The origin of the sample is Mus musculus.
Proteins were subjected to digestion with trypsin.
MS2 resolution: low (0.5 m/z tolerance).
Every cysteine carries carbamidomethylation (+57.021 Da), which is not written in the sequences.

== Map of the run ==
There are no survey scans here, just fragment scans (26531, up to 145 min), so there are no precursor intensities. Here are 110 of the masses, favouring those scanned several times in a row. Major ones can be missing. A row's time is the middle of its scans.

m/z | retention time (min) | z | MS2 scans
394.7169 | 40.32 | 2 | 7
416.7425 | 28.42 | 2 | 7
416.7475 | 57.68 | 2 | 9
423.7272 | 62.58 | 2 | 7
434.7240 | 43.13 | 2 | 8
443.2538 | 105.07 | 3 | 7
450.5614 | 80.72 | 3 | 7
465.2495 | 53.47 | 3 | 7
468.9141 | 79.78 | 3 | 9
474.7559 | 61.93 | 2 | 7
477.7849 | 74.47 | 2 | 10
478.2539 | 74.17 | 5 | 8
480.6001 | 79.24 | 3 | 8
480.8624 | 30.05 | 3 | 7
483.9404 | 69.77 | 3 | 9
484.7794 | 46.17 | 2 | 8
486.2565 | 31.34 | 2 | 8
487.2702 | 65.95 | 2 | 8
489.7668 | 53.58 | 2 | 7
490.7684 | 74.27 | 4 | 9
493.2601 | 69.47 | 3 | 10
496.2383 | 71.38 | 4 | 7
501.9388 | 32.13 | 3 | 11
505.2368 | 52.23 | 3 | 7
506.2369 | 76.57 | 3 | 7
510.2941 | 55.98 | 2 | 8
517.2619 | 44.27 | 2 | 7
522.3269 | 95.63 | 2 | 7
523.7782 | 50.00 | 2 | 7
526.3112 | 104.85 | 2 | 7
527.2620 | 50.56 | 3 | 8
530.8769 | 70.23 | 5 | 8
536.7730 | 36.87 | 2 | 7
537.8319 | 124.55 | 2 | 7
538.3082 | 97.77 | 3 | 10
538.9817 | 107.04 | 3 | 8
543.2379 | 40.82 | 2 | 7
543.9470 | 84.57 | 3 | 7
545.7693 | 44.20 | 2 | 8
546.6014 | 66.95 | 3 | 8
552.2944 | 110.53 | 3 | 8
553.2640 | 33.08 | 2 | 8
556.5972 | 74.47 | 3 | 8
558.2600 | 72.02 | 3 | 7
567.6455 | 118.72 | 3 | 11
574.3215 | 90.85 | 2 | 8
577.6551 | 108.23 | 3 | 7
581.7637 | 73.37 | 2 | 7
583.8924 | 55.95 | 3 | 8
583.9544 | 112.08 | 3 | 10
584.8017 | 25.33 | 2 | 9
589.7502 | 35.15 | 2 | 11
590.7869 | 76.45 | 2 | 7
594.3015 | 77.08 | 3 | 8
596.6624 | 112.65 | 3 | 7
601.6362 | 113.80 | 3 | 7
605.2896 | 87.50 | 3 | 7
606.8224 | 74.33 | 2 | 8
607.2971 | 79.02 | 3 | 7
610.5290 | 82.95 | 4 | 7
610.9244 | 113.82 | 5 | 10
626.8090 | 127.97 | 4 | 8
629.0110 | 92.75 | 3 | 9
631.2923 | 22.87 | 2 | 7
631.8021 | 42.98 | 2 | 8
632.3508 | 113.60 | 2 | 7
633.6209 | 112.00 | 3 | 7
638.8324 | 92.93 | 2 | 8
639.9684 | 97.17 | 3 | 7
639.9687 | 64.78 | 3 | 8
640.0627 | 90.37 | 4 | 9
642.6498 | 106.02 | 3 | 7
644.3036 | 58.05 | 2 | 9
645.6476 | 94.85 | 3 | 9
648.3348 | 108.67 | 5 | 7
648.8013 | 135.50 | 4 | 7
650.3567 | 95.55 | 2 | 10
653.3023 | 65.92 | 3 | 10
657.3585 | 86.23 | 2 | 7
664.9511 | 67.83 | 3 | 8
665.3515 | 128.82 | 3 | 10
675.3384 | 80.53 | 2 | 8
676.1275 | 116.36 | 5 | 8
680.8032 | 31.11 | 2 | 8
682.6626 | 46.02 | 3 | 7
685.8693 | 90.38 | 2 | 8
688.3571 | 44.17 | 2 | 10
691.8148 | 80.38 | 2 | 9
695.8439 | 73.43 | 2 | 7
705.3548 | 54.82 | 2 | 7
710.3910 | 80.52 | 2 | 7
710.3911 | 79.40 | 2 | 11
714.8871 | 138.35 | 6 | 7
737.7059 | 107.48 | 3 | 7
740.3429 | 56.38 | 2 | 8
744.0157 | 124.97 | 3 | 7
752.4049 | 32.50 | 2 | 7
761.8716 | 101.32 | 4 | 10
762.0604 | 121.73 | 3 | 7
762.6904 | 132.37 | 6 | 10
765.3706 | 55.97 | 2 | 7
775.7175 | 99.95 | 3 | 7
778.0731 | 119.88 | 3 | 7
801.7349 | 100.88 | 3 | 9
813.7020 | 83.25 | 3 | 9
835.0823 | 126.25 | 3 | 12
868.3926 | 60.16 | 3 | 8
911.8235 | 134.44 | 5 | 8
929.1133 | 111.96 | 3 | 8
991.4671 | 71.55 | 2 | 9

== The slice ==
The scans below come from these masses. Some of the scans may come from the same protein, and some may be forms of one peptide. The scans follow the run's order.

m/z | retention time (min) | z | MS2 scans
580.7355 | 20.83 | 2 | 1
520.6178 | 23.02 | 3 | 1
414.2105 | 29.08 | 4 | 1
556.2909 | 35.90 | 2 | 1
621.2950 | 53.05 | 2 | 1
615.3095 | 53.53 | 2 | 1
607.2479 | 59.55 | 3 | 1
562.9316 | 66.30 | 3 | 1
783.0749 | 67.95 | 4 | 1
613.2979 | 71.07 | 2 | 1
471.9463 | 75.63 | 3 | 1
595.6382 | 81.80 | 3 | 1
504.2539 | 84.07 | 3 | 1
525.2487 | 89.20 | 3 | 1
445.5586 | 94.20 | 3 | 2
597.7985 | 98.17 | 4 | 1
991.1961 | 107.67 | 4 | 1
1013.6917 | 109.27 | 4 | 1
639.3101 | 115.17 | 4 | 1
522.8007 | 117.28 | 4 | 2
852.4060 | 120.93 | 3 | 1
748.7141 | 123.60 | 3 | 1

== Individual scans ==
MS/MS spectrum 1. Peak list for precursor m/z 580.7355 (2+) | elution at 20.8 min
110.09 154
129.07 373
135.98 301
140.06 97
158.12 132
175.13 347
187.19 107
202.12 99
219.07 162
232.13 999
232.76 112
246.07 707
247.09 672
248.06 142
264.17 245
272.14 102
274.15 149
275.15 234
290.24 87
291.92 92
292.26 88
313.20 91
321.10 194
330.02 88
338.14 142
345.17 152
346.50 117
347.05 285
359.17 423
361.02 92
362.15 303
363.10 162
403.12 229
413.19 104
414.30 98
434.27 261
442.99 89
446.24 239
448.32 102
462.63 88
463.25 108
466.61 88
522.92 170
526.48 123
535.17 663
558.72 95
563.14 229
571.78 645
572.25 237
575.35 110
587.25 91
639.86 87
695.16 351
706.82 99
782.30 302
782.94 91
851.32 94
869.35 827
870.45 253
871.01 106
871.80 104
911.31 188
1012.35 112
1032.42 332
Peak annotations: {"y1": 175.13, "y2": 232.13, "y3": 347.05, "y4": 434.27, "y5": 535.17, "y6": 695.16, "y7": 782.30, "y8": 869.35, "y9": 1032.42, "b2": 292.26, "y1-NH3": 158.12, "y8-H2O": 851.32, "b2-H2O": 274.15, "b2-NH3": 275.15, "b3-NH3": 362.15, "b8-H2O": 911.31, "a2": 264.17, "precursor-H2O++": 571.78, "imm. Y": 135.98, "y8 13C": 870.45}
Best match: QYSSCTSDGR
Assignment confidence: 99%

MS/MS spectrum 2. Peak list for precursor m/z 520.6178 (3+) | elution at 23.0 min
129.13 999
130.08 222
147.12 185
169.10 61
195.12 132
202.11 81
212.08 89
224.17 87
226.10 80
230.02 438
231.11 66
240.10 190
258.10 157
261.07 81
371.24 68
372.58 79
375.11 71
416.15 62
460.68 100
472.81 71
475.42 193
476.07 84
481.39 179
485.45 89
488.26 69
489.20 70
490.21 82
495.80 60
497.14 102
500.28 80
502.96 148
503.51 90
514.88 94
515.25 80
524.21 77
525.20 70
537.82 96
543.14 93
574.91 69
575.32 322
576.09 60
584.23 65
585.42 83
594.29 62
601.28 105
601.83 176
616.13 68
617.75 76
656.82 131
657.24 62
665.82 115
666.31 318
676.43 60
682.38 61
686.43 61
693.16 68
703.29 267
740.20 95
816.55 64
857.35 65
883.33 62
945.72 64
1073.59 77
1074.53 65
Peak annotations: {"y1": 147.12, "y2": 261.07, "y3": 375.11, "y4": 488.26, "y5": 575.32, "y6": 703.29, "y7": 816.55, "y8++": 472.81, "y9": 1073.59, "y10++": 601.83, "y11++": 666.31, "b2": 230.02, "b5": 616.13, "b6++": 372.58, "b7": 857.35, "y1-H2O": 129.13, "y11-H2O++": 656.82, "b2-H2O": 212.08, "a2": 202.11, "precursor-H2O+++": 514.88, "y9 13C": 1074.53}
Best match: TQEKEQIKSLNNK
Assignment confidence: 99%

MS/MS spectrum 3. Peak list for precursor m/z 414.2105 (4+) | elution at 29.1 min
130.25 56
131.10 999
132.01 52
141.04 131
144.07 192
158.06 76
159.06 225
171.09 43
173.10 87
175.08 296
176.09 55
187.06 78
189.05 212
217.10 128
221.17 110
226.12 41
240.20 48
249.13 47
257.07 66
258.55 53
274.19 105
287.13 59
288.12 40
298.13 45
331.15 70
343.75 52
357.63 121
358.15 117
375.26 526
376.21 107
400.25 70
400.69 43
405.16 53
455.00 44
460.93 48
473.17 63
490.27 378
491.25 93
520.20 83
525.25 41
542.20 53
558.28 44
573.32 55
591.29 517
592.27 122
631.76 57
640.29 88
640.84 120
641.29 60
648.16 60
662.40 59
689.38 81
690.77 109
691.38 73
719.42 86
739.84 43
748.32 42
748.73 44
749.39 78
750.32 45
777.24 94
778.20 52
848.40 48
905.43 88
Peak annotations: {"y1": 175.08, "y2": 274.19, "y3": 375.26, "y4": 490.27, "y5": 591.29, "y6": 719.42, "y7": 848.40, "y12++": 748.32, "b2": 159.06, "y1-NH3": 158.06, "y5-H2O": 573.32, "b2-H2O": 141.04, "a2": 131.10, "y3-NH3 or b4-NH3": 358.15, "b11++ or y10++": 640.29, "b12++ or y11++": 690.77, "y3 13C": 376.21, "y4 13C": 491.25, "y5 13C": 592.27}
Best match: SADTFRQEKTDTVR
Assignment confidence: 99%

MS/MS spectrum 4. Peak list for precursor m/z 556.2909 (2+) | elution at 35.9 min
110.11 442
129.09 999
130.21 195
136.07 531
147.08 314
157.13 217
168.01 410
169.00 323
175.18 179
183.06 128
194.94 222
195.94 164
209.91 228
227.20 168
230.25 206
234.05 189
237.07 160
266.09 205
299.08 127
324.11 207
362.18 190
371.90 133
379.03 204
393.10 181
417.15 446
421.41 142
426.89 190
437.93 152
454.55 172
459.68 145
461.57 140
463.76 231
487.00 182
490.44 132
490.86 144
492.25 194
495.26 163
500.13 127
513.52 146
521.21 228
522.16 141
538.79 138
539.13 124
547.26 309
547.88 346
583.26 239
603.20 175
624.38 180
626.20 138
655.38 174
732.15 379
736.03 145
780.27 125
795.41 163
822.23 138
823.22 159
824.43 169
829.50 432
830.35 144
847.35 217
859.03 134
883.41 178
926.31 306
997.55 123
Peak annotations: {"y1": 147.08, "y2": 234.05, "y5": 603.20, "y6": 732.15, "y7": 829.50, "y8": 926.31, "y8++": 463.76, "y1-H2O": 129.09, "b2-H2O": 168.01, "b3-NH3": 266.09, "y3 or b4-H2O": 362.18, "y9++ or b5-NH3": 492.25, "precursor-H2O++": 547.26, "y7 13C": 830.35}
Best match: QGPPELQQSK
Assignment confidence: 99%

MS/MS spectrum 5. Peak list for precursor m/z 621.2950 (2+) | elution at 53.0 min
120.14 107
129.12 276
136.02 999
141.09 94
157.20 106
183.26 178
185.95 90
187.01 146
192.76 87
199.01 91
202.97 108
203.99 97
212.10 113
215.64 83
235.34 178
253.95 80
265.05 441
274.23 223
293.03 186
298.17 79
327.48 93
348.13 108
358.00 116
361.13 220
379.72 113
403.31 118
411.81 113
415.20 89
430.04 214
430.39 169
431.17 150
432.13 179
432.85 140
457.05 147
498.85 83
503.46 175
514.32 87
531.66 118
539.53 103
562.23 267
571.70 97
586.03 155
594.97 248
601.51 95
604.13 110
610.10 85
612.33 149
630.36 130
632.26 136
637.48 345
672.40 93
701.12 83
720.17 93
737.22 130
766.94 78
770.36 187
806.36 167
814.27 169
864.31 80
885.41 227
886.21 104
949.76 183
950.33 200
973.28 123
Peak annotations: {"y2": 274.23, "y4": 430.39, "y6": 630.36, "b2": 293.03, "y1-H2O": 157.20, "a2": 265.05}
Best match: YEDGM(ox)TVGVVR
Assignment confidence: 98%

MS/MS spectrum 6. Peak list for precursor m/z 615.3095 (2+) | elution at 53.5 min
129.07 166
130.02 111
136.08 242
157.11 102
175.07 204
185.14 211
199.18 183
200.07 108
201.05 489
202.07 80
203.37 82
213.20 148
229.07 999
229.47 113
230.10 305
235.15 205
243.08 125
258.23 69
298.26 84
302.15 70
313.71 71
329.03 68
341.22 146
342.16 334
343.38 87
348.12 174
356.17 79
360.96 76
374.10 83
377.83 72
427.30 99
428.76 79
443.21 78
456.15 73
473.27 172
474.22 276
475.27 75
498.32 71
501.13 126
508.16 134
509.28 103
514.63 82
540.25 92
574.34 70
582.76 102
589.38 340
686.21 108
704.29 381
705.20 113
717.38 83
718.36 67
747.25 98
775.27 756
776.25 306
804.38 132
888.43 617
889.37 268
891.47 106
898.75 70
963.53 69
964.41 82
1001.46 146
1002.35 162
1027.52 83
Peak annotations: {"y1": 175.07, "y4": 474.22, "y5": 589.38, "y6": 704.29, "y7": 775.27, "y8": 888.43, "y9": 1001.46, "y9++": 501.13, "b2": 229.07, "b3": 342.16, "y1-H2O": 157.11, "y3-NH3": 329.03, "y4-H2O": 456.15, "y6-H2O": 686.21, "a2": 201.05, "a4": 427.30, "a5": 498.32, "y4 13C": 475.27, "y6 13C": 705.20, "y7 13C": 776.25, "y8 13C": 889.37}
Best match: VEIIAN(deam)DQGNR
Assignment confidence: 90%

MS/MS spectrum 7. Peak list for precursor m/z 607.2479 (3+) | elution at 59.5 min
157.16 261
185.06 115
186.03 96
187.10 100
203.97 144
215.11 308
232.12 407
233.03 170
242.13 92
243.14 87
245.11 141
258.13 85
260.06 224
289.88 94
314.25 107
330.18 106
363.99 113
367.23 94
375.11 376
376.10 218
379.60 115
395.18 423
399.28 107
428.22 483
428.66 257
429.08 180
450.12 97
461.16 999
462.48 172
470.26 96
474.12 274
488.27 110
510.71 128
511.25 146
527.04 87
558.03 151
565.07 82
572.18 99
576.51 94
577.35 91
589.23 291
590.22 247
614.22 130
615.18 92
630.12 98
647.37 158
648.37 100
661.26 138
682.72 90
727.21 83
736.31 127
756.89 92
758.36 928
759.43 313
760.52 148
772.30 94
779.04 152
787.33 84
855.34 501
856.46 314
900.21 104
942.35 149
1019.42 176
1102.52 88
Peak annotations: {"y2": 203.97, "y3": 363.99, "y4": 461.16, "y5": 590.22, "y6": 661.26, "y7": 758.36, "y7++": 379.60, "y8": 855.34, "y8++": 428.22, "y9": 942.35, "y10": 1102.52, "b2": 260.06, "b3": 375.11, "b4": 474.12, "b5": 589.23, "y2-NH3": 187.10, "a2": 232.12, "y5-H2O or b5-NH3": 572.18, "y7 13C": 759.43, "y8 13C": 856.46}
Best match: CVDVDECSPPAEPCGK
Assignment confidence: 99%

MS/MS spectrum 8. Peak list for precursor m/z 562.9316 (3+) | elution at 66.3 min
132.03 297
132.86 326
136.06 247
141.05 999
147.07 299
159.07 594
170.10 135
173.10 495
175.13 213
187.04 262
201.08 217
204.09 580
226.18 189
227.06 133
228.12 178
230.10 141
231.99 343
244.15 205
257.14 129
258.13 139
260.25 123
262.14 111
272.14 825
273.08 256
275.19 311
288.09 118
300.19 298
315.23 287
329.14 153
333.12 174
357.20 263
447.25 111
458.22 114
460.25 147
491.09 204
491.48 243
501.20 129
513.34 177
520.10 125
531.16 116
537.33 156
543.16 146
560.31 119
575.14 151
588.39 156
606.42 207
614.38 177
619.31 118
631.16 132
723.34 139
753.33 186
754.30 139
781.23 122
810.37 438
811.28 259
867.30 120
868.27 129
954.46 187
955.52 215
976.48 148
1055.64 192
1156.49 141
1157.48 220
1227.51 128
Peak annotations: {"y1": 147.07, "y2": 275.19, "y4": 491.48, "y5": 606.42, "y6": 753.33, "y7": 867.30, "y8": 954.46, "y9": 1055.64, "y10": 1156.49, "y11": 1227.51, "b2": 300.19, "b3": 460.25, "b4": 531.16, "y2-NH3": 258.13, "y5-H2O": 588.39, "b4-H2O": 513.34, "a2": 272.14, "y11++ or b5-H2O": 614.38, "imm. W": 159.07}
Best match: LWCATTSNFDTDKK
Assignment confidence: 99%

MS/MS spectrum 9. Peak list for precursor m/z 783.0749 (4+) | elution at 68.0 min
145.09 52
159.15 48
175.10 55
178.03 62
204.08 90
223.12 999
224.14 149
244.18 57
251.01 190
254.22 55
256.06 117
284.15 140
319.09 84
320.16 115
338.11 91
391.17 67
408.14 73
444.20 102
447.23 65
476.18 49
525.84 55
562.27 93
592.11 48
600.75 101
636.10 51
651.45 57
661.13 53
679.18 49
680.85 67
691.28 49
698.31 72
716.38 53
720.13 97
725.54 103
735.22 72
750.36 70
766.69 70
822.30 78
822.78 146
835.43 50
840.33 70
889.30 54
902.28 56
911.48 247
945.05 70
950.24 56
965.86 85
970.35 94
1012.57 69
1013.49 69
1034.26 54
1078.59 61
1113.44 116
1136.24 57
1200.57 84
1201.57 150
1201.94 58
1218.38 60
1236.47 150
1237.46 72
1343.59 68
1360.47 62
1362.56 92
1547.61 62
Peak annotations: {"y2": 204.08, "y3": 319.09, "y4": 447.23, "y5": 562.27, "y7": 840.33, "y8": 911.48, "y9": 1012.57, "y10": 1113.44, "y11": 1200.57, "y11++": 600.75, "y12": 1360.47, "y12++": 680.85, "y14++": 822.78, "b2": 251.01, "b3": 338.11, "b17++": 965.86, "y12-NH3": 1343.59, "b3-H2O": 320.16, "b4-H2O": 391.17, "a2": 223.12, "b26-H2O+++ or b26-NH3+++": 970.35, "imm. W": 159.15}
Best match: SYSACTTDGRNDGTPWCSTTADYDKDGK
Assignment confidence: 99%

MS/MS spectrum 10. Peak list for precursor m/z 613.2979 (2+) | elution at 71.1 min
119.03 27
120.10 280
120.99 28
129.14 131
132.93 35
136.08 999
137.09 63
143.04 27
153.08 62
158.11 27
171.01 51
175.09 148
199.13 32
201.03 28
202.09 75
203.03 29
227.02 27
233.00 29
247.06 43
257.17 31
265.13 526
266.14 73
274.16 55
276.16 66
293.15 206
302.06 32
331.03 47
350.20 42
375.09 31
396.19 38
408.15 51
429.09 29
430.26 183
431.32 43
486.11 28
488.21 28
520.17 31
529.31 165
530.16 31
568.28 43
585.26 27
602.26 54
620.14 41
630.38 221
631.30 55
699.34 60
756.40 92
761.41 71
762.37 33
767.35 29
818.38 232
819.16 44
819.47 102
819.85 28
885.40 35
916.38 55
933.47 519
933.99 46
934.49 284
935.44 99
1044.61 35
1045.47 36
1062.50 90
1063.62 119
Against scan 5, the neutral mass is about 15.99 Da lighter. Shared peaks include scan 5's b2, y2, y4 and y6.
Peak annotations: {"y1": 175.09, "y2": 274.16, "y4": 430.26, "y5": 529.31, "y6": 630.38, "y7": 761.41, "y8": 818.38, "y9": 933.47, "y10": 1062.50, "b2": 293.15, "b3": 408.15, "y1-NH3": 158.11, "y2-NH3": 257.17, "y9-NH3": 916.38, "y10-NH3": 1045.47, "a2": 265.13, "y4 13C": 431.32, "y5 13C": 530.16, "y6 13C": 631.30, "y7 13C": 762.37}
Best match: YEDGMTVGVVR
Assignment confidence: 99%

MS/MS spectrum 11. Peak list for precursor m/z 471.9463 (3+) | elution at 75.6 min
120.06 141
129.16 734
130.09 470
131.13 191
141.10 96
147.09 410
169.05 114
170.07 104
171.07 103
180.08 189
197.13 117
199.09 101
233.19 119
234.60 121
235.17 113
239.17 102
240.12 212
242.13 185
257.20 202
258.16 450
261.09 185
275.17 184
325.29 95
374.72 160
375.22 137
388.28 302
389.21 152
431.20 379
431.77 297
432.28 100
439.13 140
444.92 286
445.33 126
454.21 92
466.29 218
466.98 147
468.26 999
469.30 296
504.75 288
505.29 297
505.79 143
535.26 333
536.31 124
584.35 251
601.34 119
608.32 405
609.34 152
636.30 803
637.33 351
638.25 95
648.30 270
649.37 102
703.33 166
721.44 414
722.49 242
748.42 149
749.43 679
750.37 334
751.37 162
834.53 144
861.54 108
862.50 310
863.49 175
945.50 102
Peak annotations: {"y1": 147.09, "y2": 275.17, "y3": 388.28, "y4": 535.26, "y5": 648.30, "y1-H2O": 129.16, "y2-H2O": 257.20, "b2-NH3": 199.09, "b4-NH3": 468.26, "precursor-H2O+++": 466.29, "b4-NH3 13C": 469.30, "y4 13C": 536.31, "y5 13C": 649.37}
Best match: QSLRPALLM(ox)LQK
Assignment confidence: 90%

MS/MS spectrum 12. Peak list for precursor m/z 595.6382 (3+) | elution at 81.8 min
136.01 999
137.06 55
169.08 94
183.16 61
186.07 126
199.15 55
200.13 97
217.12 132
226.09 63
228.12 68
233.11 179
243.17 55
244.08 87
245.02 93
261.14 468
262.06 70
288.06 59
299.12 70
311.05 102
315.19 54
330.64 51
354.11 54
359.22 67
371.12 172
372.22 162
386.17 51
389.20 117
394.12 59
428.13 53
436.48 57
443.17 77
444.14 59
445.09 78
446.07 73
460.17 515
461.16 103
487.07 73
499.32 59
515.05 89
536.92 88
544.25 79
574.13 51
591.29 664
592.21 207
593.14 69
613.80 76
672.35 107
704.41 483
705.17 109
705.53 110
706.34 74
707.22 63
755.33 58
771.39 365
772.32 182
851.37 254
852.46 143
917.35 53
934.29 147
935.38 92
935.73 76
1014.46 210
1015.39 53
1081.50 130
Peak annotations: {"y2": 261.14, "y3": 389.20, "y4": 460.17, "y5": 591.29, "y6": 704.41, "y7": 851.37, "y8": 1014.46, "b2": 228.12, "b3": 299.12, "b8": 771.39, "b10": 1081.50, "y2-H2O": 243.17, "y2-NH3": 244.08, "y3-H2O": 371.12, "y4-NH3": 443.17, "a2": 200.13, "imm. Y": 136.01, "y4 13C": 461.16, "y5 13C": 592.21, "b8 13C": 772.32, "y7 13C": 852.46, "y8 13C": 1015.39}
Best match: VKASEAGQYFLMAQNK
Assignment confidence: 99%

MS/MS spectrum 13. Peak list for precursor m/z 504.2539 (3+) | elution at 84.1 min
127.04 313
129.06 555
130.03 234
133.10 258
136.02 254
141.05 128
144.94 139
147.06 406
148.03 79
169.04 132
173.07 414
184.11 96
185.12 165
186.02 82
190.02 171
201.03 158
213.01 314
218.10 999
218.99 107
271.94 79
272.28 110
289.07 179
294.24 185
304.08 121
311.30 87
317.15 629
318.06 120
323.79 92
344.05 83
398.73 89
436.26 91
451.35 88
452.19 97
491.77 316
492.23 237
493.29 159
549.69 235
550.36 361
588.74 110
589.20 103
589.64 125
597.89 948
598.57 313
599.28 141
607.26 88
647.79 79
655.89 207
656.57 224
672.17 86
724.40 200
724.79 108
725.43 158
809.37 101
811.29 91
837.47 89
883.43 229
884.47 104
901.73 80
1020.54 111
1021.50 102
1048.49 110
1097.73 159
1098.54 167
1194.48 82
Peak annotations: {"y1": 147.06, "y2": 294.24, "y7": 883.43, "y8++": 491.77, "y9": 1097.73, "y10++": 597.89, "y11++": 647.79, "b2": 218.10, "b3": 317.15, "y1-H2O": 129.06, "b10-H2O": 1098.54, "a1": 133.10, "a2": 190.02, "a3": 289.07, "y9++ or b10-H2O++": 549.69, "y7 13C": 884.47}
Best match: CGVPDVGRFQTFK
Assignment confidence: 99%

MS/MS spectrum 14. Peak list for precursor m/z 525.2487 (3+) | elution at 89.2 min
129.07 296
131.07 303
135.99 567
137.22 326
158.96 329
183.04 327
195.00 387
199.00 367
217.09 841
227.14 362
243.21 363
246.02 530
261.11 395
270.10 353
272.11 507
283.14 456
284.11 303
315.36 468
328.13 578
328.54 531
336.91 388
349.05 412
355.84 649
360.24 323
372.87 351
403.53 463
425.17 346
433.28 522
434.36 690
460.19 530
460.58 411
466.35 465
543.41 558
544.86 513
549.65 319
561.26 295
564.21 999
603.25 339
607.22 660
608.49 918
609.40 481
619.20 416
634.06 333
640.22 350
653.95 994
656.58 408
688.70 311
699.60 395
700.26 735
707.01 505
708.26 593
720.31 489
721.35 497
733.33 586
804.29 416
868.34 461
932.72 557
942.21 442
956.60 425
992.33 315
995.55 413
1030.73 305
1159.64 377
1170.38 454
Peak annotations: {"y2": 261.11, "y4": 460.19, "y5": 607.22, "y6": 720.31, "y7++": 434.36, "y10++": 608.49, "y12++": 708.26, "b2": 158.96, "y1-H2O": 129.07, "a2": 131.07, "imm. Y": 135.99}
Best match: ASEAGQYFLM(ox)AQNK
Assignment confidence: 99%

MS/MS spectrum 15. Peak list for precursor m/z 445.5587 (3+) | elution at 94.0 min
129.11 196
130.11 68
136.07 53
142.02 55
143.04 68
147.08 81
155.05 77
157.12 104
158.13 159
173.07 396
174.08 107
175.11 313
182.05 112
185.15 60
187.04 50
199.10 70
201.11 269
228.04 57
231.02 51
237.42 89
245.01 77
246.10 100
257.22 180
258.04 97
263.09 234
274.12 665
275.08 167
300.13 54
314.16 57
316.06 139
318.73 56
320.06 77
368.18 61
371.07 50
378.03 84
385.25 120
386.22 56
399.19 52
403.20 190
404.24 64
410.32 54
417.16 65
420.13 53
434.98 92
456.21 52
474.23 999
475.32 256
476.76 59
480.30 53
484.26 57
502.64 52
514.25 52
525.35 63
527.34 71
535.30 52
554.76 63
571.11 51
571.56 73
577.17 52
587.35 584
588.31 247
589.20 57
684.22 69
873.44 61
Peak annotations: {"y1": 175.11, "y2": 274.12, "y3": 403.20, "y4": 474.23, "y5": 587.35, "b2": 201.11, "b3": 316.06, "y1-H2O": 157.12, "y1-NH3": 158.13, "y2-NH3": 257.22, "y3-H2O": 385.25, "y4-H2O": 456.21, "a2": 173.07, "y3 13C": 404.24, "y4 13C": 475.32, "y5 13C": 588.31}
Best match: SLDM(ox)DGIIAEVR
Assignment confidence: 99%

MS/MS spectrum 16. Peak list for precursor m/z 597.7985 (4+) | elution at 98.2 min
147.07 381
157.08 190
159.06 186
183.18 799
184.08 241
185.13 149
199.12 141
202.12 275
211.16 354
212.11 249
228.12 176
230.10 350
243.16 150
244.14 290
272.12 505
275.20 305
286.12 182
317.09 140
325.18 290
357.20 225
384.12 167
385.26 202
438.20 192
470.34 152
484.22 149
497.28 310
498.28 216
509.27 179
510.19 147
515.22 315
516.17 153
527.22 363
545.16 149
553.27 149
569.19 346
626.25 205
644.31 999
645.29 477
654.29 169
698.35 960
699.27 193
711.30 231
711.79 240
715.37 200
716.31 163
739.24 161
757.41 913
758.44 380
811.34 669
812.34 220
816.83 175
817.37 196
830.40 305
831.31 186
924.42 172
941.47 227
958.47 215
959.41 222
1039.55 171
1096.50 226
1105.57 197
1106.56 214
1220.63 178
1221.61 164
Peak annotations: {"y1": 147.07, "y2": 275.20, "y3": 438.20, "y5": 715.37, "y6": 830.40, "y7": 958.47, "y8": 1105.57, "y8++": 553.27, "y9": 1220.63, "y10++": 654.29, "y11++": 711.79, "y13++": 816.83, "b5": 515.22, "b6": 644.31, "b7": 757.41, "b9++": 484.22, "y5-NH3": 698.35, "y7-NH3": 941.47, "b4-H2O": 384.12, "b4-NH3": 385.26, "b5-H2O": 497.28, "b6-H2O": 626.25, "b6 13C": 645.29, "y5-NH3 13C": 699.27, "b7 13C": 758.44, "y6 13C": 831.31, "y9 13C": 1221.61}
Best match: GDTKLEIPLNSDFQDNYYKK
Assignment confidence: 99%

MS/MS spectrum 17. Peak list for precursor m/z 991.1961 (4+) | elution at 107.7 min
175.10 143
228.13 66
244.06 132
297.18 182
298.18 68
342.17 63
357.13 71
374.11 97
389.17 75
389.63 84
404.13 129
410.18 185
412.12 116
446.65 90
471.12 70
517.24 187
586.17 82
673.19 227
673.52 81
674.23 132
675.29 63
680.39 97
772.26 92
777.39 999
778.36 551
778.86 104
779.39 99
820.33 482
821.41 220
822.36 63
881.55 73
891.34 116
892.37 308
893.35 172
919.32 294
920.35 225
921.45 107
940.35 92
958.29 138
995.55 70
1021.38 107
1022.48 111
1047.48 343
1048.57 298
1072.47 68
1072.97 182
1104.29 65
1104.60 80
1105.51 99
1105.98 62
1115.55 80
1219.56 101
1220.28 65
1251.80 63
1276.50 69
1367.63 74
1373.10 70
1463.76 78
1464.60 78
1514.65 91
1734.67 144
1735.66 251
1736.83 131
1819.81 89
Peak annotations: {"y1": 175.10, "y3": 404.13, "y4": 517.24, "y5": 680.39, "y6": 777.39, "y6++": 389.63, "y7": 892.37, "y7++": 446.65, "y8": 1021.38, "y14": 1734.67, "y18++": 1072.97, "b2": 228.13, "b3": 357.13, "b4": 471.12, "b6": 673.19, "b7": 820.33, "b8": 919.32, "b9": 1047.48, "b10": 1104.60, "b11": 1219.56, "b12": 1276.50, "b18++": 958.29, "b21-H2O++": 1105.51, "a8": 891.34, "y6 13C": 778.36, "b7 13C": 821.41, "y7 13C": 893.35}
Best match: ARENSDFVQGN(deam)GADLQDPAKIPDEEDQEDPYLNDR
Assignment confidence: 85%
Next best: none of these, probability 15%

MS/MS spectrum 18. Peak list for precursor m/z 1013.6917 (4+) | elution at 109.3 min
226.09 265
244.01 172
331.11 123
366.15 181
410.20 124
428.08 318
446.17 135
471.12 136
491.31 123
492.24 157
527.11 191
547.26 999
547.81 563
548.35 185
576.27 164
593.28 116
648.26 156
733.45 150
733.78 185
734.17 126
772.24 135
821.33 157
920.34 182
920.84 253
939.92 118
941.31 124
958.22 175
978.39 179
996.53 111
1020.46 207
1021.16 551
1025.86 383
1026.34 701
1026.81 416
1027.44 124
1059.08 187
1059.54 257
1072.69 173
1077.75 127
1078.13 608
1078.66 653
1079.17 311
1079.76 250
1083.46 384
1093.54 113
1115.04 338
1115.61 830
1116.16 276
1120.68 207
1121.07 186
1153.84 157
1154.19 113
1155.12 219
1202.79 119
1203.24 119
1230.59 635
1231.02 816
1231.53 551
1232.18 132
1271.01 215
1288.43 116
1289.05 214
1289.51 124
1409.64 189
Peak annotations: {"y3": 491.31, "y7": 996.53, "y8": 1093.54, "y8++": 547.26, "y11++": 733.78, "y14++": 920.34, "y16++": 1026.34, "y17++": 1083.46, "y20++": 1231.02, "y20+++": 821.33, "y21++": 1289.05, "y23+++": 939.92, "y26+++": 1021.16, "y27+++": 1059.08, "y28+++": 1078.13, "y29+++": 1120.68, "y30+++": 1153.84, "y31+++": 1202.79, "b2": 244.01, "b3": 331.11, "b4": 446.17, "b5": 593.28, "b2-H2O": 226.09, "b4-H2O": 428.08, "b5-NH3": 576.27, "a10": 1020.46}
Best match: ENSDFVQGNGADLQDPAKIPDEEDQ(deam)EDPYLNDRCR at M+1
Assignment confidence: 35%
Next best: ENSDFVQGN(deam)GADLQDPAKIPDEEDQEDPYLNDRCR at M+1, probability 30%; ENSDFVQGNGADLQDPAKIPDEEDQEDPYLN(deam)DRCR at M+1, probability 15%; none of these, probability 20%

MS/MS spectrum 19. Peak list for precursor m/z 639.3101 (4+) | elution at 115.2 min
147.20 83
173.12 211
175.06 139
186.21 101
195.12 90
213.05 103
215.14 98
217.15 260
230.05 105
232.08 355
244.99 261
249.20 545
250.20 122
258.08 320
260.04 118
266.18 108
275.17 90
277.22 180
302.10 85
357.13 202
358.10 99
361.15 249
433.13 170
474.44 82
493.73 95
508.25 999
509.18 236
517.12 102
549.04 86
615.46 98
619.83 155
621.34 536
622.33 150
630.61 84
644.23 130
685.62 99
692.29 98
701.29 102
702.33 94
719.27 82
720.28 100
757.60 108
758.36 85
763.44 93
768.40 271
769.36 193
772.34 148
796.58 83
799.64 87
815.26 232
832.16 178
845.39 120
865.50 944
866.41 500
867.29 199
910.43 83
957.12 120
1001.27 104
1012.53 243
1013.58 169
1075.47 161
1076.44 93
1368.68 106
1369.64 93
Peak annotations: {"y1": 175.06, "y2": 232.08, "y3": 361.15, "y4": 508.25, "y5": 621.34, "y6": 768.40, "y7": 865.50, "y8": 1012.53, "y11": 1368.68, "b2": 277.22, "b5": 644.23, "b6": 701.29, "b7": 815.26, "b14++": 772.34, "b15++": 845.39, "y2-NH3": 215.14, "a2": 249.20, "y4 13C": 509.18, "y5 13C": 622.33, "y7 13C": 866.41, "y8 13C": 1013.58, "y11 13C": 1369.64}
Best match: LYTEHGNGEGKPCVFPFIFEGR
Assignment confidence: 99%

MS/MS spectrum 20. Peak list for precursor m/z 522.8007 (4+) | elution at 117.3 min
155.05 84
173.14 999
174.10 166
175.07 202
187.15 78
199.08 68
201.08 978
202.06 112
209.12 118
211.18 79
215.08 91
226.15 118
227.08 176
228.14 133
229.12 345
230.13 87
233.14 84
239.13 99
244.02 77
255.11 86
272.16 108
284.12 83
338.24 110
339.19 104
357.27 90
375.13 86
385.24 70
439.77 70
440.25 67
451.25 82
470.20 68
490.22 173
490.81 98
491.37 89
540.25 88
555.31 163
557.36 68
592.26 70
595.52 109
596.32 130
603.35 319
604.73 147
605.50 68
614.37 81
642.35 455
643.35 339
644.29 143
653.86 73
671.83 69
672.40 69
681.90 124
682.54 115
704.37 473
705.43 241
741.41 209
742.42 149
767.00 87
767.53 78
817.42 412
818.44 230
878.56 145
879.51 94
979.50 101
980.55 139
Peak annotations: {"y1": 175.07, "y2": 272.16, "y3": 385.24, "y5": 555.31, "y6": 642.35, "y7": 741.41, "y8": 878.56, "y8++": 439.77, "y9": 979.50, "y9++": 490.22, "b2": 201.08, "b5": 557.36, "b6": 614.37, "y2-NH3": 255.11, "y13-H2O++": 672.40, "b6-H2O": 596.32, "a2": 173.14, "b5-NH3 or y10++": 540.25, "y8 13C": 879.51}
Best match: SLDKLGLGPEVTHVSGLLPR
Assignment confidence: 99%

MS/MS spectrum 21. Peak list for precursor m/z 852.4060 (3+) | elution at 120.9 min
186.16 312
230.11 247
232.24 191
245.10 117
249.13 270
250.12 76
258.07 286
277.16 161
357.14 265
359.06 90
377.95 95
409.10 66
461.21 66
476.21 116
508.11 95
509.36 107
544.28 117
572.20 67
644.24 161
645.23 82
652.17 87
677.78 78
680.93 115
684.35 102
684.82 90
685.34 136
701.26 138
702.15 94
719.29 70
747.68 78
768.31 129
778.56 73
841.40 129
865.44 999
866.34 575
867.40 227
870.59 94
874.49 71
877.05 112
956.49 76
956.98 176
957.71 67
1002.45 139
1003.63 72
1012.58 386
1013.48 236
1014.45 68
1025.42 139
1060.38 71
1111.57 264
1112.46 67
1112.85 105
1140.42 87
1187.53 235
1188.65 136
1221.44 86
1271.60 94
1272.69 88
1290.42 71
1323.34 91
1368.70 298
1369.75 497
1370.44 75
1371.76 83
Compared with scan 19, this peptide measures about 0.98 Da heavier. Recurring here: scan 19's b5, b6, y2, y4, y6, y7, y8 and y11.
Peak annotations: {"y2": 232.24, "y4": 508.11, "y6": 768.31, "y7": 865.44, "y8": 1012.58, "y9": 1111.57, "y10": 1271.60, "y11": 1368.70, "y11++": 684.82, "y15++": 870.59, "y17++": 956.49, "y18++": 1025.42, "y20++": 1140.42, "y21++": 1221.44, "b2": 277.16, "b5": 644.24, "b6": 701.26, "b9": 1002.45, "b11": 1187.53, "a2": 249.13, "b5 13C": 645.23, "y7 13C": 866.34, "b9 13C": 1003.63, "y8 13C": 1013.48, "y9 13C": 1112.46, "b11 13C": 1188.65, "y10 13C": 1272.69}
Best match: LYTEHGN(deam)GEGKPCVFPFIFEGR
Assignment confidence: 90%

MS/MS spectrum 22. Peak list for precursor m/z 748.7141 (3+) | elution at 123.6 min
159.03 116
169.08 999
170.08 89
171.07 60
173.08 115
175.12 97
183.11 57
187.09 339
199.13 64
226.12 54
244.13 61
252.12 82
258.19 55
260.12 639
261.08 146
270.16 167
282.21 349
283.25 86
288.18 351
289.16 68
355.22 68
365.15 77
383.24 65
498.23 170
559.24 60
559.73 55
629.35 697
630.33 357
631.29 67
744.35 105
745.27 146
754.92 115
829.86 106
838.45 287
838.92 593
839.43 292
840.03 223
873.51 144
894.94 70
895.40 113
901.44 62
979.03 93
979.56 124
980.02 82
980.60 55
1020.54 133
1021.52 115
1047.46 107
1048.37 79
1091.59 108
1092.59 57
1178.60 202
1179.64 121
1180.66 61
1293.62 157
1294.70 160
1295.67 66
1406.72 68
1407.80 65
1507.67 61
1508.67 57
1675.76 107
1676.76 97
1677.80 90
Peak annotations: {"y1": 175.12, "y5": 629.35, "y6": 744.35, "y7": 873.51, "y8": 1020.54, "y9": 1091.59, "y10": 1178.60, "y11": 1293.62, "y12": 1406.72, "y13": 1507.67, "y15": 1675.76, "y16++": 895.40, "y18++": 979.03, "b2": 288.18, "b2-H2O": 270.16, "a2": 260.12, "b8 or y15++": 838.45, "imm. W": 159.03, "y5 13C": 630.33, "y9 13C": 1092.59, "y10 13C": 1179.64, "y11 13C": 1294.70, "y12 13C": 1407.80, "y13 13C": 1508.67, "y15 13C": 1676.76}
Best match: TWPALPATLDSAFEDPQTKR
Assignment confidence: 98%

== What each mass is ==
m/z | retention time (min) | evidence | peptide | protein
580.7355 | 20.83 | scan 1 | QYSSCTSDGR | Mmp9
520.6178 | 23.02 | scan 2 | TQEKEQIKSLNNK | Krt8 (or a close relative)
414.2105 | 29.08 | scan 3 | SADTFRQEKTDTVR | Fbln1
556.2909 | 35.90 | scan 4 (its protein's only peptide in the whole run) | QGPPELQQSK | Emilin2 (rests on one peptide)
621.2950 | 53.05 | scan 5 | YEDGM(ox)TVGVVR | Fbln1
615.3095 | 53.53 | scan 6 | VEIIAN(deam)DQGNR | Hspa8 (or a close relative)
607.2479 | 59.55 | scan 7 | CVDVDECSPPAEPCGK | Fbln1
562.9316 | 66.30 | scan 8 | LWCATTSNFDTDKK | Mmp9
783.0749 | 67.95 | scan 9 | SYSACTTDGRNDGTPWCSTTADYDKDGK | Mmp9
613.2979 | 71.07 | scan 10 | YEDGMTVGVVR | Fbln1
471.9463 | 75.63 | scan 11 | QSLRPALLM(ox)LQK | Mmp9
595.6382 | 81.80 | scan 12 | VKASEAGQYFLMAQNK | Csf1r
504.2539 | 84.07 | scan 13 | CGVPDVGRFQTFK | Mmp9
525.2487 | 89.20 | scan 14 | ASEAGQYFLM(ox)AQNK | Csf1r
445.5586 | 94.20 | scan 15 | SLDM(ox)DGIIAEVR | Krt8 (or a close relative)
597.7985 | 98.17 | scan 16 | GDTKLEIPLNSDFQDNYYKK | Csf1r
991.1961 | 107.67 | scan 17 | ARENSDFVQGN(deam)GADLQDPAKIPDEEDQEDPYLNDR | Fbln1
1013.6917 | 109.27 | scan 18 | ENSDFVQGNGADLQDPAKIPDEEDQ(deam)EDPYLNDRCR at M+1 (uncertain) | Fbln1
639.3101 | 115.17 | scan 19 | LYTEHGNGEGKPCVFPFIFEGR | Mmp9
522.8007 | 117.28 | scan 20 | SLDKLGLGPEVTHVSGLLPR | Mmp9
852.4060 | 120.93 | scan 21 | LYTEHGN(deam)GEGKPCVFPFIFEGR | Mmp9
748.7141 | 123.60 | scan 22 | TWPALPATLDSAFEDPQTKR | Mmp9

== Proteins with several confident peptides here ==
- Scans 1, 8, 9, 11, 13, 19, 20, 21 and 22: 8 peptides of Matrix metalloproteinase-9 (Mmp9, P41245). These scans cover residues 66-77, 100-112, 240-267, 276-297, 357-366, 371-384, 577-596 and 618-637 of its 730 residues.
- Scans 2 and 15: 2 peptides of Keratin, type II cytoskeletal 8 (Krt8, P11679). These scans cover residues 95-107 and 259-270 of its 490 residues.
- Scans 3, 5, 7, 10, 17 and 18: 5 peptides of Fibulin-1 (Fbln1, Q08879). These scans cover residues 147-183, 356-371, 565-578 and 653-663 of its 705 residues.
- Scans 12, 14 and 16: 3 peptides of Macrophage colony-stimulating factor 1 receptor (Csf1r, P09581). These scans cover residues 240-259 and 369-384 of its 977 residues.